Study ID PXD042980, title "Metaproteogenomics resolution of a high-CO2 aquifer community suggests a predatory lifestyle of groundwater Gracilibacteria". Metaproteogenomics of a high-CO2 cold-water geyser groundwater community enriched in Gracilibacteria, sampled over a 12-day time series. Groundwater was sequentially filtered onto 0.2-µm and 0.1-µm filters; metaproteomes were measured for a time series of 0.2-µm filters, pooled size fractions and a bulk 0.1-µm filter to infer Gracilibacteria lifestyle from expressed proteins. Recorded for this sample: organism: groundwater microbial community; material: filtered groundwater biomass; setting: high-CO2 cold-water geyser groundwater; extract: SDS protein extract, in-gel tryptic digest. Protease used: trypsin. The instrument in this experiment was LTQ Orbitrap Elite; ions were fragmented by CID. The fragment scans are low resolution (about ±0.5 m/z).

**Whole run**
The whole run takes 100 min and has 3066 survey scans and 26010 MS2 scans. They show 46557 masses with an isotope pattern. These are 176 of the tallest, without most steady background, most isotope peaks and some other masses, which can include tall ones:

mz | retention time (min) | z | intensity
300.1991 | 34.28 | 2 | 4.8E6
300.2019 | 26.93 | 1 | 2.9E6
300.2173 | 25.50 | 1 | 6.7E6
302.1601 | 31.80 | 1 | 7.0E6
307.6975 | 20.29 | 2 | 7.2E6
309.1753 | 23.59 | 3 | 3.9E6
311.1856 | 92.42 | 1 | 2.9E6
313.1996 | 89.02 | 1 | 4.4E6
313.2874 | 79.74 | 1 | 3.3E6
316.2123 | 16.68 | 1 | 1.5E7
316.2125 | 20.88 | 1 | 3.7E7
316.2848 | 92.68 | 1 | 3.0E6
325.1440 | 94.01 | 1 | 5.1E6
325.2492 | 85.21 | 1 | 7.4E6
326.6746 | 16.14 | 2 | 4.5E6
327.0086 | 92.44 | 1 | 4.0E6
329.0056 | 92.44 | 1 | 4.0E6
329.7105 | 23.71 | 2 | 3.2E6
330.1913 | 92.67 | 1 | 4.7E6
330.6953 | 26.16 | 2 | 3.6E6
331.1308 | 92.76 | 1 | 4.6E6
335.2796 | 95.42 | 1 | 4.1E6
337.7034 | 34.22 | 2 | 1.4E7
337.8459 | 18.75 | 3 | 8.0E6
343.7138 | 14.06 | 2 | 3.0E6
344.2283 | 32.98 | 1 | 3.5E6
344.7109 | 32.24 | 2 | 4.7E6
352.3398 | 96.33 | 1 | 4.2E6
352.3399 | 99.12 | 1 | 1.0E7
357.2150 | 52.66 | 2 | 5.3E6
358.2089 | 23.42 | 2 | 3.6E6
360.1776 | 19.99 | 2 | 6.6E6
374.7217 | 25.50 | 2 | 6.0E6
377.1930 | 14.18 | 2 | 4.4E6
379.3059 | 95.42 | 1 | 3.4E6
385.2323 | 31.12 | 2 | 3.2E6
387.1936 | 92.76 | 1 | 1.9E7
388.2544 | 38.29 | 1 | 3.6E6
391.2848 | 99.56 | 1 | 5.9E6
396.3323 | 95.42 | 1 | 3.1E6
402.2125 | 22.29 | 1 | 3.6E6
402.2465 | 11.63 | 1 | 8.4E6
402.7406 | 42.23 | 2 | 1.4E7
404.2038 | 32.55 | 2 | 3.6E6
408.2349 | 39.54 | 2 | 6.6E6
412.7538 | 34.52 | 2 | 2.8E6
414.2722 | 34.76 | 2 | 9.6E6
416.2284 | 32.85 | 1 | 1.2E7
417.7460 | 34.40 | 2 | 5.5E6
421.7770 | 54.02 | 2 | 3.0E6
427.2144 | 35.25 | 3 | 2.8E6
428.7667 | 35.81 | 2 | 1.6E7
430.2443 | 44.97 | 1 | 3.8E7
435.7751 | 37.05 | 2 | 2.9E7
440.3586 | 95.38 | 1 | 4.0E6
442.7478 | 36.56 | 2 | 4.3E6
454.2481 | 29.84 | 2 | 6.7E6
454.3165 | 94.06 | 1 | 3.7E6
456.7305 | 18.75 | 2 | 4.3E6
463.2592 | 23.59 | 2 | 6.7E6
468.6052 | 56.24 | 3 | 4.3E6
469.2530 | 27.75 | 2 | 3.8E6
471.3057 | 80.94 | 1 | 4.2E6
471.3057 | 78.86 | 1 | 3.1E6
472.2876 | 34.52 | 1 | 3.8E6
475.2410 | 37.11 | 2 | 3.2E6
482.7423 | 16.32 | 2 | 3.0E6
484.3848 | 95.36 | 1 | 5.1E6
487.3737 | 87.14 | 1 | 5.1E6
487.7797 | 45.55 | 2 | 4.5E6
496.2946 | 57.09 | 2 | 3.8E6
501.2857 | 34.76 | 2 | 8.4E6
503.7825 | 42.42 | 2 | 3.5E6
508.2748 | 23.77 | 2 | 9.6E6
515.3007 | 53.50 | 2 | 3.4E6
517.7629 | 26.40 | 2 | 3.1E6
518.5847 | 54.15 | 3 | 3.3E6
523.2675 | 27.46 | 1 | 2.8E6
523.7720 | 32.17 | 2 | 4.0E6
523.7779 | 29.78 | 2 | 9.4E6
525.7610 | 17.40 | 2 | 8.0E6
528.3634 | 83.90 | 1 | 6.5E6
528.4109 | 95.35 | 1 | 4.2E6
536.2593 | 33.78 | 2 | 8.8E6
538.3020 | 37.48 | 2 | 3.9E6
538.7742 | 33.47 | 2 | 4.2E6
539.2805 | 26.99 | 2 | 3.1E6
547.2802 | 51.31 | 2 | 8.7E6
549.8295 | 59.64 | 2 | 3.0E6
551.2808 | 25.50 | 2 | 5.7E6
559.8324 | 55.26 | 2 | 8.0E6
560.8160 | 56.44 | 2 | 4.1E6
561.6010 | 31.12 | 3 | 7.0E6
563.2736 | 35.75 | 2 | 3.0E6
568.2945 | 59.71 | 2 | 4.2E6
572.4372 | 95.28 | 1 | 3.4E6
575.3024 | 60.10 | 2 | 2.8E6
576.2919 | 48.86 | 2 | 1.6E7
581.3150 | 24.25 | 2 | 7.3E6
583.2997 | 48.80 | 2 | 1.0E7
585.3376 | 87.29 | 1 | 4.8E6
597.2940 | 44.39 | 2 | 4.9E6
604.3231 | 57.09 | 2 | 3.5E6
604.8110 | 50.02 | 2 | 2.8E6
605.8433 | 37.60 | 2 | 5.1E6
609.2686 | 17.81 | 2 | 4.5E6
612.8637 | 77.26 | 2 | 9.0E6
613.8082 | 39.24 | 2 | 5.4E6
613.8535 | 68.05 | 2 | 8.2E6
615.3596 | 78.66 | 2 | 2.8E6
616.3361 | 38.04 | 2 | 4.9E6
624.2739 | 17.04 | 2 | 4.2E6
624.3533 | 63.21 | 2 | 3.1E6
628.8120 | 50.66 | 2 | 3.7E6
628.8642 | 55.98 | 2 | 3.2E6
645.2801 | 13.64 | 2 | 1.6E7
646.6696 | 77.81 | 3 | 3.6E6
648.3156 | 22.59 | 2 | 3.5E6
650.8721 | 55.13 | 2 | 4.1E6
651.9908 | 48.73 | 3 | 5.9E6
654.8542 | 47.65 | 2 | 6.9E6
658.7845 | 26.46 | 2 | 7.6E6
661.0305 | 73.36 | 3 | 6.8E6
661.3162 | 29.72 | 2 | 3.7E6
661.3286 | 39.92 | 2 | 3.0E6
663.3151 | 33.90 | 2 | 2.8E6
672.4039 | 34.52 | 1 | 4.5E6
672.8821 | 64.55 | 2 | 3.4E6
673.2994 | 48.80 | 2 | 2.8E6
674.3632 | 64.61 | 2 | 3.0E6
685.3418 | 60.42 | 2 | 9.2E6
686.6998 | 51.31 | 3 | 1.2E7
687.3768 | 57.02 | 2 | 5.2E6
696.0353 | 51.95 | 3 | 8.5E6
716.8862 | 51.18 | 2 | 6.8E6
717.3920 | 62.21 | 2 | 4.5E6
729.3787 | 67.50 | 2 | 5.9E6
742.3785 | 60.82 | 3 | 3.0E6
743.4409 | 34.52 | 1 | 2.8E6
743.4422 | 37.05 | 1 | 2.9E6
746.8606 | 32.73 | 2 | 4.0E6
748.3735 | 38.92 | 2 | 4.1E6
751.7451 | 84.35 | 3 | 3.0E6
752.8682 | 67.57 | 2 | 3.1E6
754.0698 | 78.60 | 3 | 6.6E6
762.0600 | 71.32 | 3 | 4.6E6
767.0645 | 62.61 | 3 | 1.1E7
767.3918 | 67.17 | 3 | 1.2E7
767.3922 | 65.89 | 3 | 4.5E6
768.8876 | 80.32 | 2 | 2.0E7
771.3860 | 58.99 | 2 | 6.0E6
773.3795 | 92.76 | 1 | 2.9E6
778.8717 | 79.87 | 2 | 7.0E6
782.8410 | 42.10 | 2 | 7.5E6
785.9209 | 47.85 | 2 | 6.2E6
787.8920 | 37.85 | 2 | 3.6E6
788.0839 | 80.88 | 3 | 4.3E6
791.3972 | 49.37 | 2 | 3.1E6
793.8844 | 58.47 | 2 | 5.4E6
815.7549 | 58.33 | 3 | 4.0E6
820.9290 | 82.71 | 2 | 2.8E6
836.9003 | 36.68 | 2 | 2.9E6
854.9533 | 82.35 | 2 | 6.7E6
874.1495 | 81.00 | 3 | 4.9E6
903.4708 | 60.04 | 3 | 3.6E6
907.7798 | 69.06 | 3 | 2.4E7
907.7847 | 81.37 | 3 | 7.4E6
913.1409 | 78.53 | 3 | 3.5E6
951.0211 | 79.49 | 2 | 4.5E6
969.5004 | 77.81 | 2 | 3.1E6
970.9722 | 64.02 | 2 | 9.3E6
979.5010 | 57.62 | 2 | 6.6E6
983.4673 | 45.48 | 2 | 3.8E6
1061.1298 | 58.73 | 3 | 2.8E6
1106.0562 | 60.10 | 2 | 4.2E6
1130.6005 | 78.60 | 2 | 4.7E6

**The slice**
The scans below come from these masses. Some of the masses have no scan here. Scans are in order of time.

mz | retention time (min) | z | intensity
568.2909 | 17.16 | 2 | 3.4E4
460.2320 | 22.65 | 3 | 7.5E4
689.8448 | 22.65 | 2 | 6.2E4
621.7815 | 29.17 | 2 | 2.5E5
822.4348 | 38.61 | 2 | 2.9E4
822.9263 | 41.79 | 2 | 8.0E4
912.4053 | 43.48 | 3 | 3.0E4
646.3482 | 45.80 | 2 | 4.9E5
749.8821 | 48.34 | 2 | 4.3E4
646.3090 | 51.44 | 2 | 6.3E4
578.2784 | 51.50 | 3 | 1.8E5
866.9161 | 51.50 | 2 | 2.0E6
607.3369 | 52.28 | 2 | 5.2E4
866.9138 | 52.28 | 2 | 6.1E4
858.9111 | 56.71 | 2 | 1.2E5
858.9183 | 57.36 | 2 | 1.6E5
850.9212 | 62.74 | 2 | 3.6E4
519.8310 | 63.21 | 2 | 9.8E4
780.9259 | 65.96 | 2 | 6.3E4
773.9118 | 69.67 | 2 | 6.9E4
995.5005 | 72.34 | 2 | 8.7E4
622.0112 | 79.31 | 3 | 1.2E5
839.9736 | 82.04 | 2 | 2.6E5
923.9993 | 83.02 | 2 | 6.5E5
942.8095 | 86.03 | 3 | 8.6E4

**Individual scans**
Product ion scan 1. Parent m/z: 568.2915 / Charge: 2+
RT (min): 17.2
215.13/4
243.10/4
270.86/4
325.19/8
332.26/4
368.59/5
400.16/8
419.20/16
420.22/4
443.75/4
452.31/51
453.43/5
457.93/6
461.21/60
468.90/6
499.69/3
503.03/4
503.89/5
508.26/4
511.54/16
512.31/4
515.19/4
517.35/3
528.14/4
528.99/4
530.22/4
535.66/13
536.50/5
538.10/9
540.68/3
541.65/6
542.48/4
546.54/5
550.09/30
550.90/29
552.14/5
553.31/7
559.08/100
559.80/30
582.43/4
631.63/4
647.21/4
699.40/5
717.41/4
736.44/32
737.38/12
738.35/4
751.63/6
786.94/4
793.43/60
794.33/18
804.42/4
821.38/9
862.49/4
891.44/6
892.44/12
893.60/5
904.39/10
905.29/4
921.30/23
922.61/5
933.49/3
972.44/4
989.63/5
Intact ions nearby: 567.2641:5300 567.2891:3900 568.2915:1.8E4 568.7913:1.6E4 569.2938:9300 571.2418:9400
Suggested sequence: LTQGPGYSGQK, 95%
Annotated peaks: 215.13 -> b2; 325.19 -> b3-H2O; 332.26 -> y3; 400.16 -> b4; 419.20 -> y4; 420.22 -> y4 iso1; 452.31 -> y9-H2O(2+); 461.21 -> y9(2+); 511.54 -> y10(2+); 559.08 -> prec-H2O(2+); 699.40 -> b7-H2O; 717.41 -> b7; 736.44 -> y7; 737.38 -> y7 iso1; 793.43 -> y8; 794.33 -> y8 iso1; 804.42 -> b8; 904.39 -> y9-NH3; 905.29 -> y9-NH3 iso1; 921.30 -> y9; 972.44 -> b10-NH3; 989.63 -> b10

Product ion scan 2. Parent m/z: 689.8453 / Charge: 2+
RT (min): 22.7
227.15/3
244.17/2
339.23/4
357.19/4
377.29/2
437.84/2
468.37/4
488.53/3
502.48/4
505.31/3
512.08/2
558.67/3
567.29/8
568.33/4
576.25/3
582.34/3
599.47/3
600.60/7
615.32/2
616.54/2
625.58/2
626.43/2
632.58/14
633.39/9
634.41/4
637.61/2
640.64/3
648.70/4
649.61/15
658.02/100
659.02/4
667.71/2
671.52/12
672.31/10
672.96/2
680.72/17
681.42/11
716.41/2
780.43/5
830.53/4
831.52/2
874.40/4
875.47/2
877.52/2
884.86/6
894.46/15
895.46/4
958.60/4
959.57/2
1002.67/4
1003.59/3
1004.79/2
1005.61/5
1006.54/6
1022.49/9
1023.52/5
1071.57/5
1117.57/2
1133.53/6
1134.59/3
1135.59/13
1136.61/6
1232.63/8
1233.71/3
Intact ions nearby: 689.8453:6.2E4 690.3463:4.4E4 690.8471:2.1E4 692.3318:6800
Suggested sequence: DKLQNM[Oxidation]GAQMVK, 99%
Annotated peaks: 227.15 -> b2-NH3; 244.17 -> b2; 339.23 -> b3-H2O; 357.19 -> b3; 377.29 -> y3; 468.37 -> b4-NH3; 505.31 -> y4; 576.25 -> y5; 582.34 -> b5-NH3; 599.47 -> b5; 615.32 -> y6-H2O; 632.58 -> y11(2+); 633.39 -> y6; 634.41 -> y6 iso1; 680.72 -> prec-H2O(2+); 780.43 -> y7; 874.40 -> b8; 875.47 -> b8 iso1; 877.52 -> y8-NH3; 894.46 -> y8; 895.46 -> y8 iso1; 1022.49 -> y9; 1023.52 -> y9 iso1; 1117.57 -> y10-H2O; 1133.53 -> b10; 1134.59 -> b10 iso1; 1135.59 -> y10; 1136.61 -> y10 iso1; 1232.63 -> b11; 1233.71 -> b11 iso1

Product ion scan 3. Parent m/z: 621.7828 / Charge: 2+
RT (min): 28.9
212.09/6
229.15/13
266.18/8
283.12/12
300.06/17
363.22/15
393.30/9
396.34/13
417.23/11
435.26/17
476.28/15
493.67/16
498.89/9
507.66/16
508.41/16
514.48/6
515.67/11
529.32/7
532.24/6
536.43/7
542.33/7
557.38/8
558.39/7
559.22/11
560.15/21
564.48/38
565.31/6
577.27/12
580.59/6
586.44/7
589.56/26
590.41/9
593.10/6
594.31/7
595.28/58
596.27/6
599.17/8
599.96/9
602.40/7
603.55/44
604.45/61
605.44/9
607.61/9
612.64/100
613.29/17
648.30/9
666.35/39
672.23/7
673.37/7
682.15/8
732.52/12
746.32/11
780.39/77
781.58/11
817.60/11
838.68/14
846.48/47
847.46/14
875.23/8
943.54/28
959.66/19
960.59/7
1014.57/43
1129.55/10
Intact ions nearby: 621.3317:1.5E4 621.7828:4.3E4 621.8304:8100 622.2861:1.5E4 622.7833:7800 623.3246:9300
Suggested sequence: IDAYNASDVM[Oxidation]K, 90%
Annotated peaks: 212.09 -> b2-NH3; 229.15 -> b2; 300.06 -> b3; 393.30 -> y3; 435.26 -> a4; 559.22 -> b5-H2O; 560.15 -> b5-NH3; 577.27 -> b5; 595.28 -> y5; 596.27 -> y5 iso1; 612.64 -> prec-H2O(2+); 648.30 -> b6; 666.35 -> y6; 780.39 -> y7; 781.58 -> y7 iso1; 943.54 -> y8; 1014.57 -> y9; 1129.55 -> y10

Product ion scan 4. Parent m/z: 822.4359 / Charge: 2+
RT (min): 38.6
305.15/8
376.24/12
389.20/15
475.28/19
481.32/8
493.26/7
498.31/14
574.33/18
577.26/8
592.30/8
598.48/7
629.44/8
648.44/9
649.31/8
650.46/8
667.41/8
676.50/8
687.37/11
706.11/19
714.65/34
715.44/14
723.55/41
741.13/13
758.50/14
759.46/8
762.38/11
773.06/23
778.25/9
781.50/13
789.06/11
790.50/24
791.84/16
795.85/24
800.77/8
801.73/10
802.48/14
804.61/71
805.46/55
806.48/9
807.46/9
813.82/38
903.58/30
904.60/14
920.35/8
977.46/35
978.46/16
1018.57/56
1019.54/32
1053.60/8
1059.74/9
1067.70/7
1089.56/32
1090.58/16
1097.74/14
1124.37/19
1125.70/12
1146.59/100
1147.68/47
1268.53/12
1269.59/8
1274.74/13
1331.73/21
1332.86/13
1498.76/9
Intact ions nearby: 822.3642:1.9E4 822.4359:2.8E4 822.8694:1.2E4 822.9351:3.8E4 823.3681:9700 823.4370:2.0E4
Suggested sequence: VVNGQGADTDIVVASAK, 99%
Annotated peaks: 305.15 -> y3; 376.24 -> y4; 475.28 -> y5; 481.32 -> b5-NH3; 498.31 -> b5; 574.33 -> y6; 598.48 -> a7; 687.37 -> y7; 723.55 -> y15(2+); 773.06 -> y16(2+); 802.48 -> y8; 813.82 -> prec-H2O(2+); 903.58 -> y9; 904.60 -> y9 iso1; 1018.57 -> y10; 1019.54 -> y10 iso1; 1089.56 -> y11; 1090.58 -> y11 iso1; 1146.59 -> y12; 1147.68 -> y12 iso1; 1268.53 -> b13; 1269.59 -> b13 iso1; 1274.74 -> y13; 1331.73 -> y14; 1332.86 -> y14 iso1

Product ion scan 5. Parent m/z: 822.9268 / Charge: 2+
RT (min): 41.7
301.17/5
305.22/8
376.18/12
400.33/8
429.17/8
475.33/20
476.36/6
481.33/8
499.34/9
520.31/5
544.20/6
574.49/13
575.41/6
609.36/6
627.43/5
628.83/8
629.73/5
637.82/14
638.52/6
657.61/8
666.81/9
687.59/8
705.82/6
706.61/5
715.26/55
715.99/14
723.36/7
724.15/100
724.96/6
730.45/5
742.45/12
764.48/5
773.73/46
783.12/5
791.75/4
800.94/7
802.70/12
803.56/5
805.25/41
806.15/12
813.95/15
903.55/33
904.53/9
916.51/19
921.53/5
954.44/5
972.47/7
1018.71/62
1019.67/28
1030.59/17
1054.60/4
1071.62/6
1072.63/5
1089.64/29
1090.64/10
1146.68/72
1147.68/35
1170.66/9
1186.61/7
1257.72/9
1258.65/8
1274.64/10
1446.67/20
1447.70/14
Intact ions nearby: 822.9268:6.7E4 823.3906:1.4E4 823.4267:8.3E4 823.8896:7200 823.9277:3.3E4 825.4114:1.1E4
Compared with scan 4, this peptide measures about 0.98 Da heavier. The peaks in common include scan 4's y6, y7, y8, y9, y10, y11, y12 and y13.
Suggested sequence: VVN[Deamidated]GQGADTDIVVASAK, 90%
Annotated peaks: 305.22 -> y3; 376.18 -> y4; 475.33 -> y5; 476.36 -> y5 iso1; 481.33 -> b5-H2O; 499.34 -> b5; 574.49 -> y6; 575.41 -> y6 iso1; 609.36 -> b7-H2O; 627.43 -> b7; 637.82 -> y13(2+); 657.61 -> y14-H2O(2+); 666.81 -> y14(2+); 687.59 -> y7; 724.15 -> y15(2+); 742.45 -> b8; 764.48 -> y16-H2O(2+); 773.73 -> y16(2+); 802.70 -> y8; 803.56 -> y8 iso1; 813.95 -> prec-H2O(2+); 903.55 -> y9; 904.53 -> y9 iso1; 1018.71 -> y10; 1019.67 -> y10 iso1; 1054.60 -> b11-NH3; 1089.64 -> y11; 1090.64 -> y11 iso1; 1146.68 -> y12; 1147.68 -> y12 iso1; 1170.66 -> b12; 1257.72 -> y13-NH3; 1258.65 -> y13-NH3 iso1; 1274.64 -> y13; 1446.67 -> y15; 1447.70 -> y15 iso1

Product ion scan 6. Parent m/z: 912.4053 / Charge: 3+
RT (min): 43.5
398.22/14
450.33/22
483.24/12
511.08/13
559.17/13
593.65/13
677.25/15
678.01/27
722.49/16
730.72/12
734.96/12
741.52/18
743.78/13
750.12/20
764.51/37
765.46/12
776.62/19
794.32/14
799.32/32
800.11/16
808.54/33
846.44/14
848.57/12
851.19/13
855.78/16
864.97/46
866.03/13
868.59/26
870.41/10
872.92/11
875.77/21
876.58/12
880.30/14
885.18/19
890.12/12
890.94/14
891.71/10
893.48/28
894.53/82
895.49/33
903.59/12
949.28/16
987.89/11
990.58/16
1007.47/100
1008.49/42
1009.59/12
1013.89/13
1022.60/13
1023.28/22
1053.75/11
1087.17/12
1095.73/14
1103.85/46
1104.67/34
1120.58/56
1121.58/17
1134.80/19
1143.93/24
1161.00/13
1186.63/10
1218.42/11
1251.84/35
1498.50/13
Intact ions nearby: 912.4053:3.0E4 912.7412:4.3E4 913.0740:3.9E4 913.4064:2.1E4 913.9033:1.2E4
Suggested sequence: EGNDLYM[Oxidation]EM[Oxidation]KESGVINESNLSESK, 99%
Annotated peaks: 398.22 -> b4-H2O; 450.33 -> y4; 677.25 -> y6; 764.51 -> y7; 765.46 -> y7 iso1; 799.32 -> b14-H2O(2+); 808.54 -> b14(2+); 864.97 -> b15(2+); 893.48 -> y8; 949.28 -> y17(2+); 1007.47 -> y9; 1008.49 -> y9 iso1; 1022.60 -> y18(2+); 1087.17 -> b19(2+); 1103.85 -> y19(2+); 1120.58 -> y10; 1121.58 -> y10 iso1; 1218.42 -> y21(2+); 1251.84 -> b22(2+)

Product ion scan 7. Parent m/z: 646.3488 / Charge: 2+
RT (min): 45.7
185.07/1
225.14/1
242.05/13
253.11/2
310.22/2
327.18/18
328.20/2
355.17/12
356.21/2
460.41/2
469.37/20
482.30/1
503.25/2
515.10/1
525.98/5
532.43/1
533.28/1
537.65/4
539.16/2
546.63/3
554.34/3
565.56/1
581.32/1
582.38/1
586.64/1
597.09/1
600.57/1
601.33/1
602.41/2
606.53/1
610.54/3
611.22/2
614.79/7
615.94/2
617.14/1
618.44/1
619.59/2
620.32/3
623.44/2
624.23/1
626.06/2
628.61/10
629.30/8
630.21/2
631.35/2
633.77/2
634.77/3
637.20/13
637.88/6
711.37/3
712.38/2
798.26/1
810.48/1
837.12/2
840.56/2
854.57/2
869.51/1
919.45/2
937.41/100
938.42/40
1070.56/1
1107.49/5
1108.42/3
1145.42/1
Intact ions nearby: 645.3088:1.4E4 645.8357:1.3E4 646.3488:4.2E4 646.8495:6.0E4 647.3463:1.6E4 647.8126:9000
Suggested sequence: ALGLPETQYTAK, 99%
Annotated peaks: 242.05 -> b3; 327.18 -> a4; 355.17 -> b4; 469.37 -> y8(2+); 554.34 -> y10(2+); 637.20 -> prec-H2O(2+); 711.37 -> y6; 712.38 -> y6 iso1; 937.41 -> y8; 938.42 -> y8 iso1; 1107.49 -> y10; 1108.42 -> y10 iso1

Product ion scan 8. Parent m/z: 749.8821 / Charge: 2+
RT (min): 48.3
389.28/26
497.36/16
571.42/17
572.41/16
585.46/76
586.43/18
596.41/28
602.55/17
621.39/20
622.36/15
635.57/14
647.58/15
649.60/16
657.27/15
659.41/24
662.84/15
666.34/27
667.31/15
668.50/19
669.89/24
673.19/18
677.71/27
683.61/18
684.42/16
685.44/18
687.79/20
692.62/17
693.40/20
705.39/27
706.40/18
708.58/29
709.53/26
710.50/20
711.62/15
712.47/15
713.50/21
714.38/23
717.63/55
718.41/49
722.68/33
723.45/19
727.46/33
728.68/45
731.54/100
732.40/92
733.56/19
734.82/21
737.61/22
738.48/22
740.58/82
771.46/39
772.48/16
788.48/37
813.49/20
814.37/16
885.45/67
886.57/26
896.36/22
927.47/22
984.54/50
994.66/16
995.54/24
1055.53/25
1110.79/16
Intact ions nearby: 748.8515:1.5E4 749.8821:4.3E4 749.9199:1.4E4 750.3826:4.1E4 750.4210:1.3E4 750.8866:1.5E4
Suggested sequence: VGEGTAVNWPVGAGGK, 85%
Annotated peaks: 389.28 -> y5; 497.36 -> b6-H2O; 585.46 -> y7; 586.43 -> y7 iso1; 596.41 -> b7-H2O; 740.58 -> prec-H2O(2+); 771.46 -> y8; 772.48 -> y8 iso1; 885.45 -> y9; 886.57 -> y9 iso1; 984.54 -> y10; 1055.53 -> y11

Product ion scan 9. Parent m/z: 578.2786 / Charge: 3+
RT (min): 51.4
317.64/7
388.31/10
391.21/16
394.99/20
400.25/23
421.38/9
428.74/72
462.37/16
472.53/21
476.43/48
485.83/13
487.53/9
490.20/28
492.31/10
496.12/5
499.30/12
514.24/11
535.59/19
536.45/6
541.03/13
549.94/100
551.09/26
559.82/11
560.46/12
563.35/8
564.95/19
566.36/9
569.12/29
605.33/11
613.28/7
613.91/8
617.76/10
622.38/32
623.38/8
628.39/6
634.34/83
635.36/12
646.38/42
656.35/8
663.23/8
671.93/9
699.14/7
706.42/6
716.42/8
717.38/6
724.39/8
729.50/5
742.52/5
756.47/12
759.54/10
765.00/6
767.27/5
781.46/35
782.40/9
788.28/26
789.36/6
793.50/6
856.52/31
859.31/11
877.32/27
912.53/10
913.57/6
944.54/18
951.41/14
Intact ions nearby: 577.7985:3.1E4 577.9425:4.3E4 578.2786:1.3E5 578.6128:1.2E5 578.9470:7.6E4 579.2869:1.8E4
Suggested sequence: GM[Oxidation]DAVDTGNPLM[Oxidation]VPVGK, 99%
Annotated peaks: 391.21 -> b4; 400.25 -> y4; 428.74 -> y8(2+); 485.83 -> y9(2+); 490.20 -> b5; 499.30 -> y5; 514.24 -> y10(2+); 564.95 -> y11(2+); 605.33 -> b6; 617.76 -> b12(2+); 622.38 -> y12(2+); 628.39 -> y6-H2O; 646.38 -> y6; 671.93 -> y13(2+); 706.42 -> b7; 742.52 -> y7-NH3; 759.54 -> y7; 765.00 -> y15(2+); 856.52 -> y8; 859.31 -> b9-H2O; 877.32 -> b9

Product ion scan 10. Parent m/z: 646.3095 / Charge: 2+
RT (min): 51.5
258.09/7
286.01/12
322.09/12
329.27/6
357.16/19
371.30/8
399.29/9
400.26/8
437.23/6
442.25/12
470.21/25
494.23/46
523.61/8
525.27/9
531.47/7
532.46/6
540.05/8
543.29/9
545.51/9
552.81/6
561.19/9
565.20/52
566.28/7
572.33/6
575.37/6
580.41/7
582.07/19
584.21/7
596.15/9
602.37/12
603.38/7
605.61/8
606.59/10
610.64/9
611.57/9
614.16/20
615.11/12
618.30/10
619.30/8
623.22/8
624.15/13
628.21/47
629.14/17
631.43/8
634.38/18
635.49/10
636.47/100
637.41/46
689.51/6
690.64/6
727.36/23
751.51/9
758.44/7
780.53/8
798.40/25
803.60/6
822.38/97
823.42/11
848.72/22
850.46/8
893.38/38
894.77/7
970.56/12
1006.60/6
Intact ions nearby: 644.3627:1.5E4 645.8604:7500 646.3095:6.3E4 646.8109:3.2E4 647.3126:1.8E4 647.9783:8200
Suggested sequence: IGDLAWAAGDM[Oxidation]R, 99%
Annotated peaks: 258.09 -> a3; 286.01 -> b3; 322.09 -> y2; 371.30 -> a4; 399.29 -> b4; 437.23 -> y3; 442.25 -> a5; 470.21 -> b5; 494.23 -> y4; 561.19 -> y10(2+); 565.20 -> y5; 566.28 -> y5 iso1; 618.30 -> y6-H2O; 636.47 -> y6; 727.36 -> b7; 798.40 -> b8; 822.38 -> y7; 823.42 -> y7 iso1; 893.38 -> y8; 970.56 -> b10; 1006.60 -> y9

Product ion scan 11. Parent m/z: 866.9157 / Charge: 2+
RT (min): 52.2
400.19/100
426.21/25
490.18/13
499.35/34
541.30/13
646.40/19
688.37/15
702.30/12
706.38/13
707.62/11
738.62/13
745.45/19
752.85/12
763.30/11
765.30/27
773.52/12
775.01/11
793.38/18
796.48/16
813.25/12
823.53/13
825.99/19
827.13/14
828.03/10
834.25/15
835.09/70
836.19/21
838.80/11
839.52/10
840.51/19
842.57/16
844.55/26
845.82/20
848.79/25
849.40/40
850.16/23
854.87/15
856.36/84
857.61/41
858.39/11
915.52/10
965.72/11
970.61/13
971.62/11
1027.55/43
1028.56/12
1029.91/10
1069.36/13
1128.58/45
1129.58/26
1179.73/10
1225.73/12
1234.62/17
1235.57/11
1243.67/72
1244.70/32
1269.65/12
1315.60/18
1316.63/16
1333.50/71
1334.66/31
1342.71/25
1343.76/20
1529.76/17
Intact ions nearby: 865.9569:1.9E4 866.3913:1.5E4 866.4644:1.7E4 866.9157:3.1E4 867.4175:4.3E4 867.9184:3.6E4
The same neutral mass as scan 9, at another charge. Shared peaks include that scan's b5, b7, y4, y5, y6 and y8.
Suggested sequence: GM[Oxidation]DAVDTGNPLM[Oxidation]VPVGK, 99%
Annotated peaks: 400.19 -> y4; 490.18 -> b5; 499.35 -> y5; 646.40 -> y6; 706.38 -> b7; 763.30 -> b8; 856.36 -> y8; 857.61 -> prec-H2O(2+); 970.61 -> y9; 1027.55 -> y10; 1028.56 -> y10 iso1; 1069.36 -> b11-H2O; 1128.58 -> y11; 1129.58 -> y11 iso1; 1234.62 -> b12; 1235.57 -> b12 iso1; 1243.67 -> y12; 1244.70 -> y12 iso1; 1315.60 -> b13-H2O; 1316.63 -> b13-H2O iso1; 1333.50 -> b13; 1334.66 -> b13 iso1; 1342.71 -> y13; 1343.76 -> y13 iso1; 1529.76 -> b15

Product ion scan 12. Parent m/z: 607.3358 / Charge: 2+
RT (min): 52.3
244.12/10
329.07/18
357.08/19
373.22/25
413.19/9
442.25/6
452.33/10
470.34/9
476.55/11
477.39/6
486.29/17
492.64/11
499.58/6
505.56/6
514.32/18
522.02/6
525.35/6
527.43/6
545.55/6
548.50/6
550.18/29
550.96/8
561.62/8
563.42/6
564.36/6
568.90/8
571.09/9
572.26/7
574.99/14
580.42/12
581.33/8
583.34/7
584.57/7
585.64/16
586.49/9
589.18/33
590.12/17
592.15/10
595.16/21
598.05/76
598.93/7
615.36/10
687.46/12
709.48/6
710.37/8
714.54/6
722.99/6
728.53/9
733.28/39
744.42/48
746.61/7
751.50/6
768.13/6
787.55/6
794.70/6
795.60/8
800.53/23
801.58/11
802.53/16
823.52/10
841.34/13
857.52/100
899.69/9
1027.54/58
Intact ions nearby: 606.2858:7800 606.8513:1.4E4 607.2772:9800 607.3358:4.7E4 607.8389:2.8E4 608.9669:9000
Suggested sequence: SVGIIEEIPEK, 98%
Annotated peaks: 244.12 -> b3; 357.08 -> b4; 373.22 -> y3; 442.25 -> a5; 452.33 -> b5-H2O; 470.34 -> b5; 486.29 -> y4; 514.32 -> y9(2+); 598.05 -> prec-H2O(2+); 615.36 -> y5; 710.37 -> b7-H2O; 728.53 -> b7; 744.42 -> y6; 823.52 -> b8-H2O; 841.34 -> b8; 857.52 -> y7; 1027.54 -> y9

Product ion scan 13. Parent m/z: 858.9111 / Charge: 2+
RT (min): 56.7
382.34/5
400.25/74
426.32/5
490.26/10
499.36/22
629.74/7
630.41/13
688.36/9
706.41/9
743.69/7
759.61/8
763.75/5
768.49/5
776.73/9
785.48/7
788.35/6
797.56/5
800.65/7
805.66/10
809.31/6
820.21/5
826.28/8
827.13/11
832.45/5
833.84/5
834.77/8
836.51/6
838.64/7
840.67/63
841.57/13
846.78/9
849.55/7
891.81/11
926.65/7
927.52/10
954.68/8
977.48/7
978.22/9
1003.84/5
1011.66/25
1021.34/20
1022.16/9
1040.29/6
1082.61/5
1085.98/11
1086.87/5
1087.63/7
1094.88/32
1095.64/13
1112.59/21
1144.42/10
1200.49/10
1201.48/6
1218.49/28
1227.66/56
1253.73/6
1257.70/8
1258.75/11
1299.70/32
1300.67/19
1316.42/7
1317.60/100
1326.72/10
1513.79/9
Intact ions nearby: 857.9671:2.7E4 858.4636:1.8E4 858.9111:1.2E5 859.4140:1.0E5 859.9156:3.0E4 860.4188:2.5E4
Against scan 9, the neutral mass is about 16.01 Da lighter. The peaks in common include scan 9's b5, b7, y4 and y5. Shifted by that mass: scan 9's y6 to 630.41, y8 to 840.67.
Suggested sequence: GM[Oxidation]DAVDTGNPLMVPVGK, 90%
Annotated peaks: 382.34 -> y4-H2O; 400.25 -> y4; 490.26 -> b5; 499.36 -> y5; 630.41 -> y6; 688.36 -> b7-H2O; 706.41 -> b7; 840.67 -> y8; 841.57 -> y8 iso1; 954.68 -> y9; 1011.66 -> y10; 1087.63 -> b11; 1112.59 -> y11; 1200.49 -> b12-H2O; 1218.49 -> b12; 1227.66 -> y12; 1317.60 -> b13; 1326.72 -> y13; 1513.79 -> b15

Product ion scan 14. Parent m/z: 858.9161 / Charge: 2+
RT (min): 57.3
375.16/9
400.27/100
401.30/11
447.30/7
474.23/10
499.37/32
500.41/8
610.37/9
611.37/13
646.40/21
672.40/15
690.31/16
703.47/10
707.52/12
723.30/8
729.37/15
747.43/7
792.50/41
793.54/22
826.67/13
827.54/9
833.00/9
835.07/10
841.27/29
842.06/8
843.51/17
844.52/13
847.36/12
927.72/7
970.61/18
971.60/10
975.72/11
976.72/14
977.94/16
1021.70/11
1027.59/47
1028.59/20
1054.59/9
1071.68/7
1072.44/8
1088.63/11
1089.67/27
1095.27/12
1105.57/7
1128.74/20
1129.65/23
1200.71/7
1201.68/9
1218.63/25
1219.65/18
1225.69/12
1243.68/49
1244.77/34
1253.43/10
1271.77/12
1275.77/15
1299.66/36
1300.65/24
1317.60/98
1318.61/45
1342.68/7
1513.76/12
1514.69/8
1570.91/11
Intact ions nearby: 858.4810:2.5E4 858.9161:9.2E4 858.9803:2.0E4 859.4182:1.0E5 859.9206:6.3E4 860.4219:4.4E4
Same precursor as scan 13. A modification may sit on another residue here, which would move the fragments between the two sites. The peaks in common include that scan's b12, b13, b15, y4 and y5.
Suggested sequence: GMDAVDTGNPLM[Oxidation]VPVGK, 99%
Annotated peaks: 375.16 -> b4; 400.27 -> y4; 401.30 -> y4 iso1; 474.23 -> b5; 499.37 -> y5; 500.41 -> y5 iso1; 646.40 -> y6; 690.31 -> b7; 707.52 -> y14(2+); 729.37 -> b8-H2O; 747.43 -> b8; 970.61 -> y9; 971.60 -> y9 iso1; 1027.59 -> y10; 1028.59 -> y10 iso1; 1071.68 -> b11; 1128.74 -> y11; 1200.71 -> b12-H2O; 1218.63 -> b12; 1219.65 -> b12 iso1; 1225.69 -> y12-H2O; 1243.68 -> y12; 1244.77 -> y12 iso1; 1299.66 -> b13-H2O; 1300.65 -> b13-H2O iso1; 1317.60 -> b13; 1318.61 -> b13 iso1; 1342.68 -> y13; 1513.76 -> b15; 1514.69 -> b15 iso1; 1570.91 -> b16

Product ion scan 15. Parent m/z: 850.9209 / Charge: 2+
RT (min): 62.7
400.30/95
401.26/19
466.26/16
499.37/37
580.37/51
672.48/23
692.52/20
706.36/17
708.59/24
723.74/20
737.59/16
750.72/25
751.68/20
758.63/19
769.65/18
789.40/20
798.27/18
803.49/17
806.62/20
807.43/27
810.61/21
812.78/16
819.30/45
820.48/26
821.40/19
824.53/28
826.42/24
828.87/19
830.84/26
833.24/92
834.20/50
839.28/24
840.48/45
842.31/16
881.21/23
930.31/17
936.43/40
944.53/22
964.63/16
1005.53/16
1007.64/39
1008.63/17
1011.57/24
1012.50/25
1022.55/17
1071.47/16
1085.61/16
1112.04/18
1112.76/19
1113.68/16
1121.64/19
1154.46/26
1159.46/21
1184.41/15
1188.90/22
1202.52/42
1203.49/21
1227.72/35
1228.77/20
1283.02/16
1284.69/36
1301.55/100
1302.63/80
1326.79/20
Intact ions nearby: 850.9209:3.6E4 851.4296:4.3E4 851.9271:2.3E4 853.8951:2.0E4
Relative to scan 13, this peptide measures about 15.98 Da lighter. The peaks in common include that scan's y4, y5, y8, y10, y11, y12 and y13. Moved by the same mass: that scan's b11 to 1071.47, b12 to 1202.52, b13 to 1301.55.
Suggested sequence: GMDAVDTGNPLMVPVGK, 99%
Annotated peaks: 400.30 -> y4; 401.26 -> y4 iso1; 499.37 -> y5; 840.48 -> y8; 1011.57 -> y10; 1071.47 -> b11; 1112.76 -> y11; 1113.68 -> y11 iso1; 1184.41 -> b12-H2O; 1202.52 -> b12; 1203.49 -> b12 iso1; 1227.72 -> y12; 1228.77 -> y12 iso1; 1301.55 -> b13; 1302.63 -> b13 iso1; 1326.79 -> y13

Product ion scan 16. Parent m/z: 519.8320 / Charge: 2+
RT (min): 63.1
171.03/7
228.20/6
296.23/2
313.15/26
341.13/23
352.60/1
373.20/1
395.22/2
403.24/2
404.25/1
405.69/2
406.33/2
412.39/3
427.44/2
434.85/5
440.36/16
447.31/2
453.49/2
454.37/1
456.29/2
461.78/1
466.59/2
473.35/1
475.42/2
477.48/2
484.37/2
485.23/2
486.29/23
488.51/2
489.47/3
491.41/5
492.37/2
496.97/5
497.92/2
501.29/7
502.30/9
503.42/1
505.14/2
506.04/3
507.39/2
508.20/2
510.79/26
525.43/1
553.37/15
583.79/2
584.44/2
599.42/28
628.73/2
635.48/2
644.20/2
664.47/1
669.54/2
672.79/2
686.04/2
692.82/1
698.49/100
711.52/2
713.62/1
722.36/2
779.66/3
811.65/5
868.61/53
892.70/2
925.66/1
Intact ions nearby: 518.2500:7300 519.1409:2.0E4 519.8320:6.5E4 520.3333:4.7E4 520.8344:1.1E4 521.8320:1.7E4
Suggested sequence: AVGLVLPEIK, 50%; else AVGLVLPELK, 50%
These differ only by I and L, which have the same mass.
Annotated peaks, taking the likeliest candidate: 171.03 -> b2; 228.20 -> b3; 313.15 -> a4; 341.13 -> b4; 412.39 -> a5; 434.85 -> y8(2+); 440.36 -> b5; 486.29 -> y4; 510.79 -> prec-H2O(2+); 553.37 -> b6; 599.42 -> y5; 698.49 -> y6; 779.66 -> b8; 811.65 -> y7; 868.61 -> y8; 892.70 -> b9

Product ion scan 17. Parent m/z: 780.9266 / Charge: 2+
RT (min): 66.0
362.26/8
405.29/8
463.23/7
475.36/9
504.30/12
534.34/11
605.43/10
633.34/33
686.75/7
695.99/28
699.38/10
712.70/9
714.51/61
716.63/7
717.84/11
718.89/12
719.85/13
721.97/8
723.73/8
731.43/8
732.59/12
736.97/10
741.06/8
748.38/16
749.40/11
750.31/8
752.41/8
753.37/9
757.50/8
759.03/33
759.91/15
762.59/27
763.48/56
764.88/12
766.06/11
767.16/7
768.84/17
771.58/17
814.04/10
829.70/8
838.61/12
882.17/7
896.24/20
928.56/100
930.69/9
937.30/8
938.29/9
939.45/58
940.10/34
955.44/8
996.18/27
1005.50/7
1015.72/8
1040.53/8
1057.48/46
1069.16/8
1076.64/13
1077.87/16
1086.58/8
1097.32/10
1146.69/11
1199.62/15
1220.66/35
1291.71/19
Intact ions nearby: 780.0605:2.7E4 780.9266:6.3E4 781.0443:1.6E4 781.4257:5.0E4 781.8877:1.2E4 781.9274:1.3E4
Suggested sequence: AVVAYEPVWAIGTGK, 99%
Annotated peaks: 362.26 -> y4; 475.36 -> y5; 504.30 -> b5; 605.43 -> a6; 633.34 -> b6; 695.99 -> y13(2+); 928.56 -> y9; 1015.72 -> b9; 1040.53 -> y10-NH3; 1057.48 -> y10; 1086.58 -> b10; 1199.62 -> b11; 1220.66 -> y11; 1291.71 -> y12

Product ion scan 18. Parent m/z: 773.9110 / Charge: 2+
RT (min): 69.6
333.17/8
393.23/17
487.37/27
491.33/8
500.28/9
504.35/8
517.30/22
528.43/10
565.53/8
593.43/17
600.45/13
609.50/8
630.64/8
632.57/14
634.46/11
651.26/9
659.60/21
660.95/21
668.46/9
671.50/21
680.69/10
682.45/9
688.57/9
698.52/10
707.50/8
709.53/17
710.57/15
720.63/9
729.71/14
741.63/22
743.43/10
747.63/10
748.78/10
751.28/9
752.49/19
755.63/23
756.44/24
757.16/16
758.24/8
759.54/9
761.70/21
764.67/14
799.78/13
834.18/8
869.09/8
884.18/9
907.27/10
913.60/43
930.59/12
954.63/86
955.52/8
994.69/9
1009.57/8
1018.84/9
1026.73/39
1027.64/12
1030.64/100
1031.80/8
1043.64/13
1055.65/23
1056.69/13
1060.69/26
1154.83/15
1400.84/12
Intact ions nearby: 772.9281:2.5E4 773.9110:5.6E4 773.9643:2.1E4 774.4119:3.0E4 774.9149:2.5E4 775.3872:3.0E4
Suggested sequence: NDYQLNQALNLLK, 99%
Annotated peaks: 393.23 -> b3; 487.37 -> y4; 600.45 -> y5; 634.46 -> b5; 659.60 -> y11(2+); 671.50 -> y6; 913.60 -> y8; 1009.57 -> y9-NH3; 1026.73 -> y9; 1027.64 -> y9 iso1; 1043.64 -> b9-NH3; 1060.69 -> b9; 1154.83 -> y10; 1400.84 -> b12

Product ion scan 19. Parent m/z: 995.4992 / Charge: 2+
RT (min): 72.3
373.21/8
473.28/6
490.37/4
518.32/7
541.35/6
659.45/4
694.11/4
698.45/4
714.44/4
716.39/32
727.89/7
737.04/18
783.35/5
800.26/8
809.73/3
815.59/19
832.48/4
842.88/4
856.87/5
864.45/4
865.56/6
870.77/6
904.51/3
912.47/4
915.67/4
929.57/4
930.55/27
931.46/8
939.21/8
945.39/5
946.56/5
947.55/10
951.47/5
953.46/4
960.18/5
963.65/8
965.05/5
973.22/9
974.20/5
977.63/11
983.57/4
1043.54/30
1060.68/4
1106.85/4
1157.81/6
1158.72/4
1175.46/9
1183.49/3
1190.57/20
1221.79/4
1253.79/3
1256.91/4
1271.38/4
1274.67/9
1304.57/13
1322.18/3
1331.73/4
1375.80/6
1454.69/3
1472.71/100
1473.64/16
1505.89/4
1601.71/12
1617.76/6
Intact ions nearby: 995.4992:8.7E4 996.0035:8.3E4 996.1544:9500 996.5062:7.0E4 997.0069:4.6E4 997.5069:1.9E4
Suggested sequence: LFGAEPANFLDVGGGATPEK, 99%
Annotated peaks: 373.21 -> y3; 490.37 -> a5; 518.32 -> b5; 659.45 -> y7; 698.45 -> y8-H2O; 716.39 -> y8; 737.04 -> y15(2+); 783.35 -> b8-NH3; 800.26 -> b8; 815.59 -> y9; 865.56 -> y18(2+); 912.47 -> y10-H2O; 929.57 -> b9-H2O; 930.55 -> y10; 931.46 -> y10 iso1; 939.21 -> y19(2+); 947.55 -> b9; 1043.54 -> y11; 1060.68 -> b10; 1175.46 -> b11; 1190.57 -> y12; 1274.67 -> b12; 1304.57 -> y13; 1331.73 -> b13; 1375.80 -> y14; 1454.69 -> y15-H2O; 1472.71 -> y15; 1473.64 -> y15 iso1; 1601.71 -> y16; 1617.76 -> b17

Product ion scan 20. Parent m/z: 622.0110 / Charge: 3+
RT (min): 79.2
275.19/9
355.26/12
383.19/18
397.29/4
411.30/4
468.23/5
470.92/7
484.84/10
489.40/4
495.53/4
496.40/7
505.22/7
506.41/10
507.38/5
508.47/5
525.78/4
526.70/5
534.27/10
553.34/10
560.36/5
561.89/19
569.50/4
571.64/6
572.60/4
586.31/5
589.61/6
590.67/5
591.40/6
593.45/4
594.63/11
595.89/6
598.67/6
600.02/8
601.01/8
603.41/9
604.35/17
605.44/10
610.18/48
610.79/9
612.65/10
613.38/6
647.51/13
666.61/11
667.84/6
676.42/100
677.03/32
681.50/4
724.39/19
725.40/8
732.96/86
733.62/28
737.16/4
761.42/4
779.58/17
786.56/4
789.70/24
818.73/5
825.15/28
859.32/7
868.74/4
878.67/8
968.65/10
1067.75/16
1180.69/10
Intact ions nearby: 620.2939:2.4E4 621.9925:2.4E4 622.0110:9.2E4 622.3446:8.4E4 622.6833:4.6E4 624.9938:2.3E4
Suggested sequence: QSALLDNPFVLLYDKK, 99%
Annotated peaks: 275.19 -> y2; 383.19 -> b4-NH3; 484.84 -> b9-H2O(2+); 496.40 -> b5-NH3; 534.27 -> b10-H2O(2+); 553.34 -> y4; 561.89 -> y9(2+); 600.02 -> b11(2+); 647.51 -> b12-H2O(2+); 666.61 -> y5; 676.42 -> y11(2+); 732.96 -> y12(2+); 779.58 -> y6; 789.70 -> y13(2+); 825.15 -> y14(2+); 868.74 -> y15(2+); 878.67 -> y7; 968.65 -> b9-H2O; 1180.69 -> b11-H2O

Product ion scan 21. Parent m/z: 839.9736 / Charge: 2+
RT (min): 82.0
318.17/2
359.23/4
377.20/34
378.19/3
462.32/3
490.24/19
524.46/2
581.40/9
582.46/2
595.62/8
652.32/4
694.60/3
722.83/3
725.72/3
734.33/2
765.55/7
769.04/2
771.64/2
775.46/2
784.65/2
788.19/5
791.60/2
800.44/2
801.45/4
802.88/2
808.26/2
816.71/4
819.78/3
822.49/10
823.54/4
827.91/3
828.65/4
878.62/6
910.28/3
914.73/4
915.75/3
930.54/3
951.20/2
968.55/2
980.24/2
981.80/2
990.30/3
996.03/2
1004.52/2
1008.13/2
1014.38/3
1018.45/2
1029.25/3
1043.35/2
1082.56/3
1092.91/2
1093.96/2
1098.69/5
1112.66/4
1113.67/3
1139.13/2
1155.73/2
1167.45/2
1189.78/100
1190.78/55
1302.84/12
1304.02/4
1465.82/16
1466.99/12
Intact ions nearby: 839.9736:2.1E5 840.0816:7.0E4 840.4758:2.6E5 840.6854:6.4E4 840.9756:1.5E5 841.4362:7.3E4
Suggested sequence: NVYIPDVLAIGTIYK, 99%
Annotated peaks: 359.23 -> b3-H2O; 377.20 -> b3; 378.19 -> b3 iso1; 462.32 -> a4; 490.24 -> b4; 524.46 -> y4; 581.40 -> y5; 582.46 -> y5 iso1; 595.62 -> y11(2+); 694.60 -> y6; 765.55 -> y7; 801.45 -> b7; 878.62 -> y8; 968.55 -> b9-NH3; 1098.69 -> b10; 1155.73 -> b11; 1189.78 -> y11; 1190.78 -> y11 iso1; 1302.84 -> y12; 1304.02 -> y12 iso1; 1465.82 -> y13; 1466.99 -> y13 iso1

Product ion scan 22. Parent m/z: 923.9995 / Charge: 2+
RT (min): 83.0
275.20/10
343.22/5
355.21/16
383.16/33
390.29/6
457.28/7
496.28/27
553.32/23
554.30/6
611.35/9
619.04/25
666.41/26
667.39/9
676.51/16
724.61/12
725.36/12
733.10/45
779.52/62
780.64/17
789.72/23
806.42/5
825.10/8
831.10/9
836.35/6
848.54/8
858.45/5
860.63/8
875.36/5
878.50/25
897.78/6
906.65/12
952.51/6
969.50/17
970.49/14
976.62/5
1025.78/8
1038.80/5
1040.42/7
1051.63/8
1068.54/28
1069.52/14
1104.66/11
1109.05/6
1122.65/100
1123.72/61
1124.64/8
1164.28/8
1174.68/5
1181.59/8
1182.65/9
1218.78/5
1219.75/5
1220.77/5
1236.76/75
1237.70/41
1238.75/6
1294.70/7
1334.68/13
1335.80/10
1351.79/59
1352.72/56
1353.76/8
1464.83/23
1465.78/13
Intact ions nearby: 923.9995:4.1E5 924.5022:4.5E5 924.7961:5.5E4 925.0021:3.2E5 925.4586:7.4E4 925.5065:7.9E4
Relative to scan 20, the neutral mass is about 17.03 Da lighter. Recurring here: that scan's y4, y5, y6, y7, y11(2+), y12(2+), y13(2+) and y14(2+).
Suggested sequence: [Gln->pyro-Glu]-QSALLDNPFVLLYDKK, 99%
Annotated peaks: 275.20 -> y2; 355.21 -> a4; 383.16 -> b4; 390.29 -> y3; 496.28 -> b5; 553.32 -> y4; 554.30 -> y4 iso1; 611.35 -> b6; 619.04 -> y10(2+); 666.41 -> y5; 667.39 -> y5 iso1; 676.51 -> y11(2+); 725.36 -> b7; 733.10 -> y12(2+); 779.52 -> y6; 780.64 -> y6 iso1; 789.72 -> y13(2+); 825.10 -> y14(2+); 860.63 -> y7-H2O; 878.50 -> y7; 952.51 -> b9-NH3; 969.50 -> b9; 1025.78 -> y8; 1051.63 -> b10-NH3; 1068.54 -> b10; 1069.52 -> b10 iso1; 1104.66 -> y9-H2O; 1122.65 -> y9; 1123.72 -> y9 iso1; 1181.59 -> b11; 1218.78 -> y10-H2O; 1236.76 -> y10; 1237.70 -> y10 iso1; 1294.70 -> b12; 1334.68 -> y11-NH3; 1335.80 -> y11-NH3 iso1; 1351.79 -> y11; 1352.72 -> y11 iso1; 1464.83 -> y12; 1465.78 -> y12 iso1

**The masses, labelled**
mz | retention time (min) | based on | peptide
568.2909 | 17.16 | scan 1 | LTQGPGYSGQK
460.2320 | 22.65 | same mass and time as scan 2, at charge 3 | DKLQNM[Oxidation]GAQMVK
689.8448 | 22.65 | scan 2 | DKLQNM[Oxidation]GAQMVK
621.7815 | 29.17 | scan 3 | IDAYNASDVM[Oxidation]K
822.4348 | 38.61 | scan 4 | VVNGQGADTDIVVASAK
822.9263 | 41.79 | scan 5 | VVN[Deamidated]GQGADTDIVVASAK
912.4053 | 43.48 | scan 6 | EGNDLYM[Oxidation]EM[Oxidation]KESGVINESNLSESK
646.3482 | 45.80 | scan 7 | ALGLPETQYTAK
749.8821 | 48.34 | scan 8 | VGEGTAVNWPVGAGGK
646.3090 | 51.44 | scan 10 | IGDLAWAAGDM[Oxidation]R
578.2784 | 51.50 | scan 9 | GM[Oxidation]DAVDTGNPLM[Oxidation]VPVGK
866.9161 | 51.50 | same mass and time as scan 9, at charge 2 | GM[Oxidation]DAVDTGNPLM[Oxidation]VPVGK
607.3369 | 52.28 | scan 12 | SVGIIEEIPEK
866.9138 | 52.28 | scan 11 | GM[Oxidation]DAVDTGNPLM[Oxidation]VPVGK
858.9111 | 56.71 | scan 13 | GM[Oxidation]DAVDTGNPLMVPVGK
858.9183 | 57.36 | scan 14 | GMDAVDTGNPLM[Oxidation]VPVGK
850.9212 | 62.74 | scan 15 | GMDAVDTGNPLMVPVGK
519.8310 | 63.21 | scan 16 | AVGLVLPEIK (I or L uncertain)
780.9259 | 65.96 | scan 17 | AVVAYEPVWAIGTGK
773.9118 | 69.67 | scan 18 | NDYQLNQALNLLK
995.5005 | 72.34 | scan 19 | LFGAEPANFLDVGGGATPEK
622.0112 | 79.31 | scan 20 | QSALLDNPFVLLYDKK
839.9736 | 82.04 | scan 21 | NVYIPDVLAIGTIYK
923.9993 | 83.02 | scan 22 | [Gln->pyro-Glu]-QSALLDNPFVLLYDKK
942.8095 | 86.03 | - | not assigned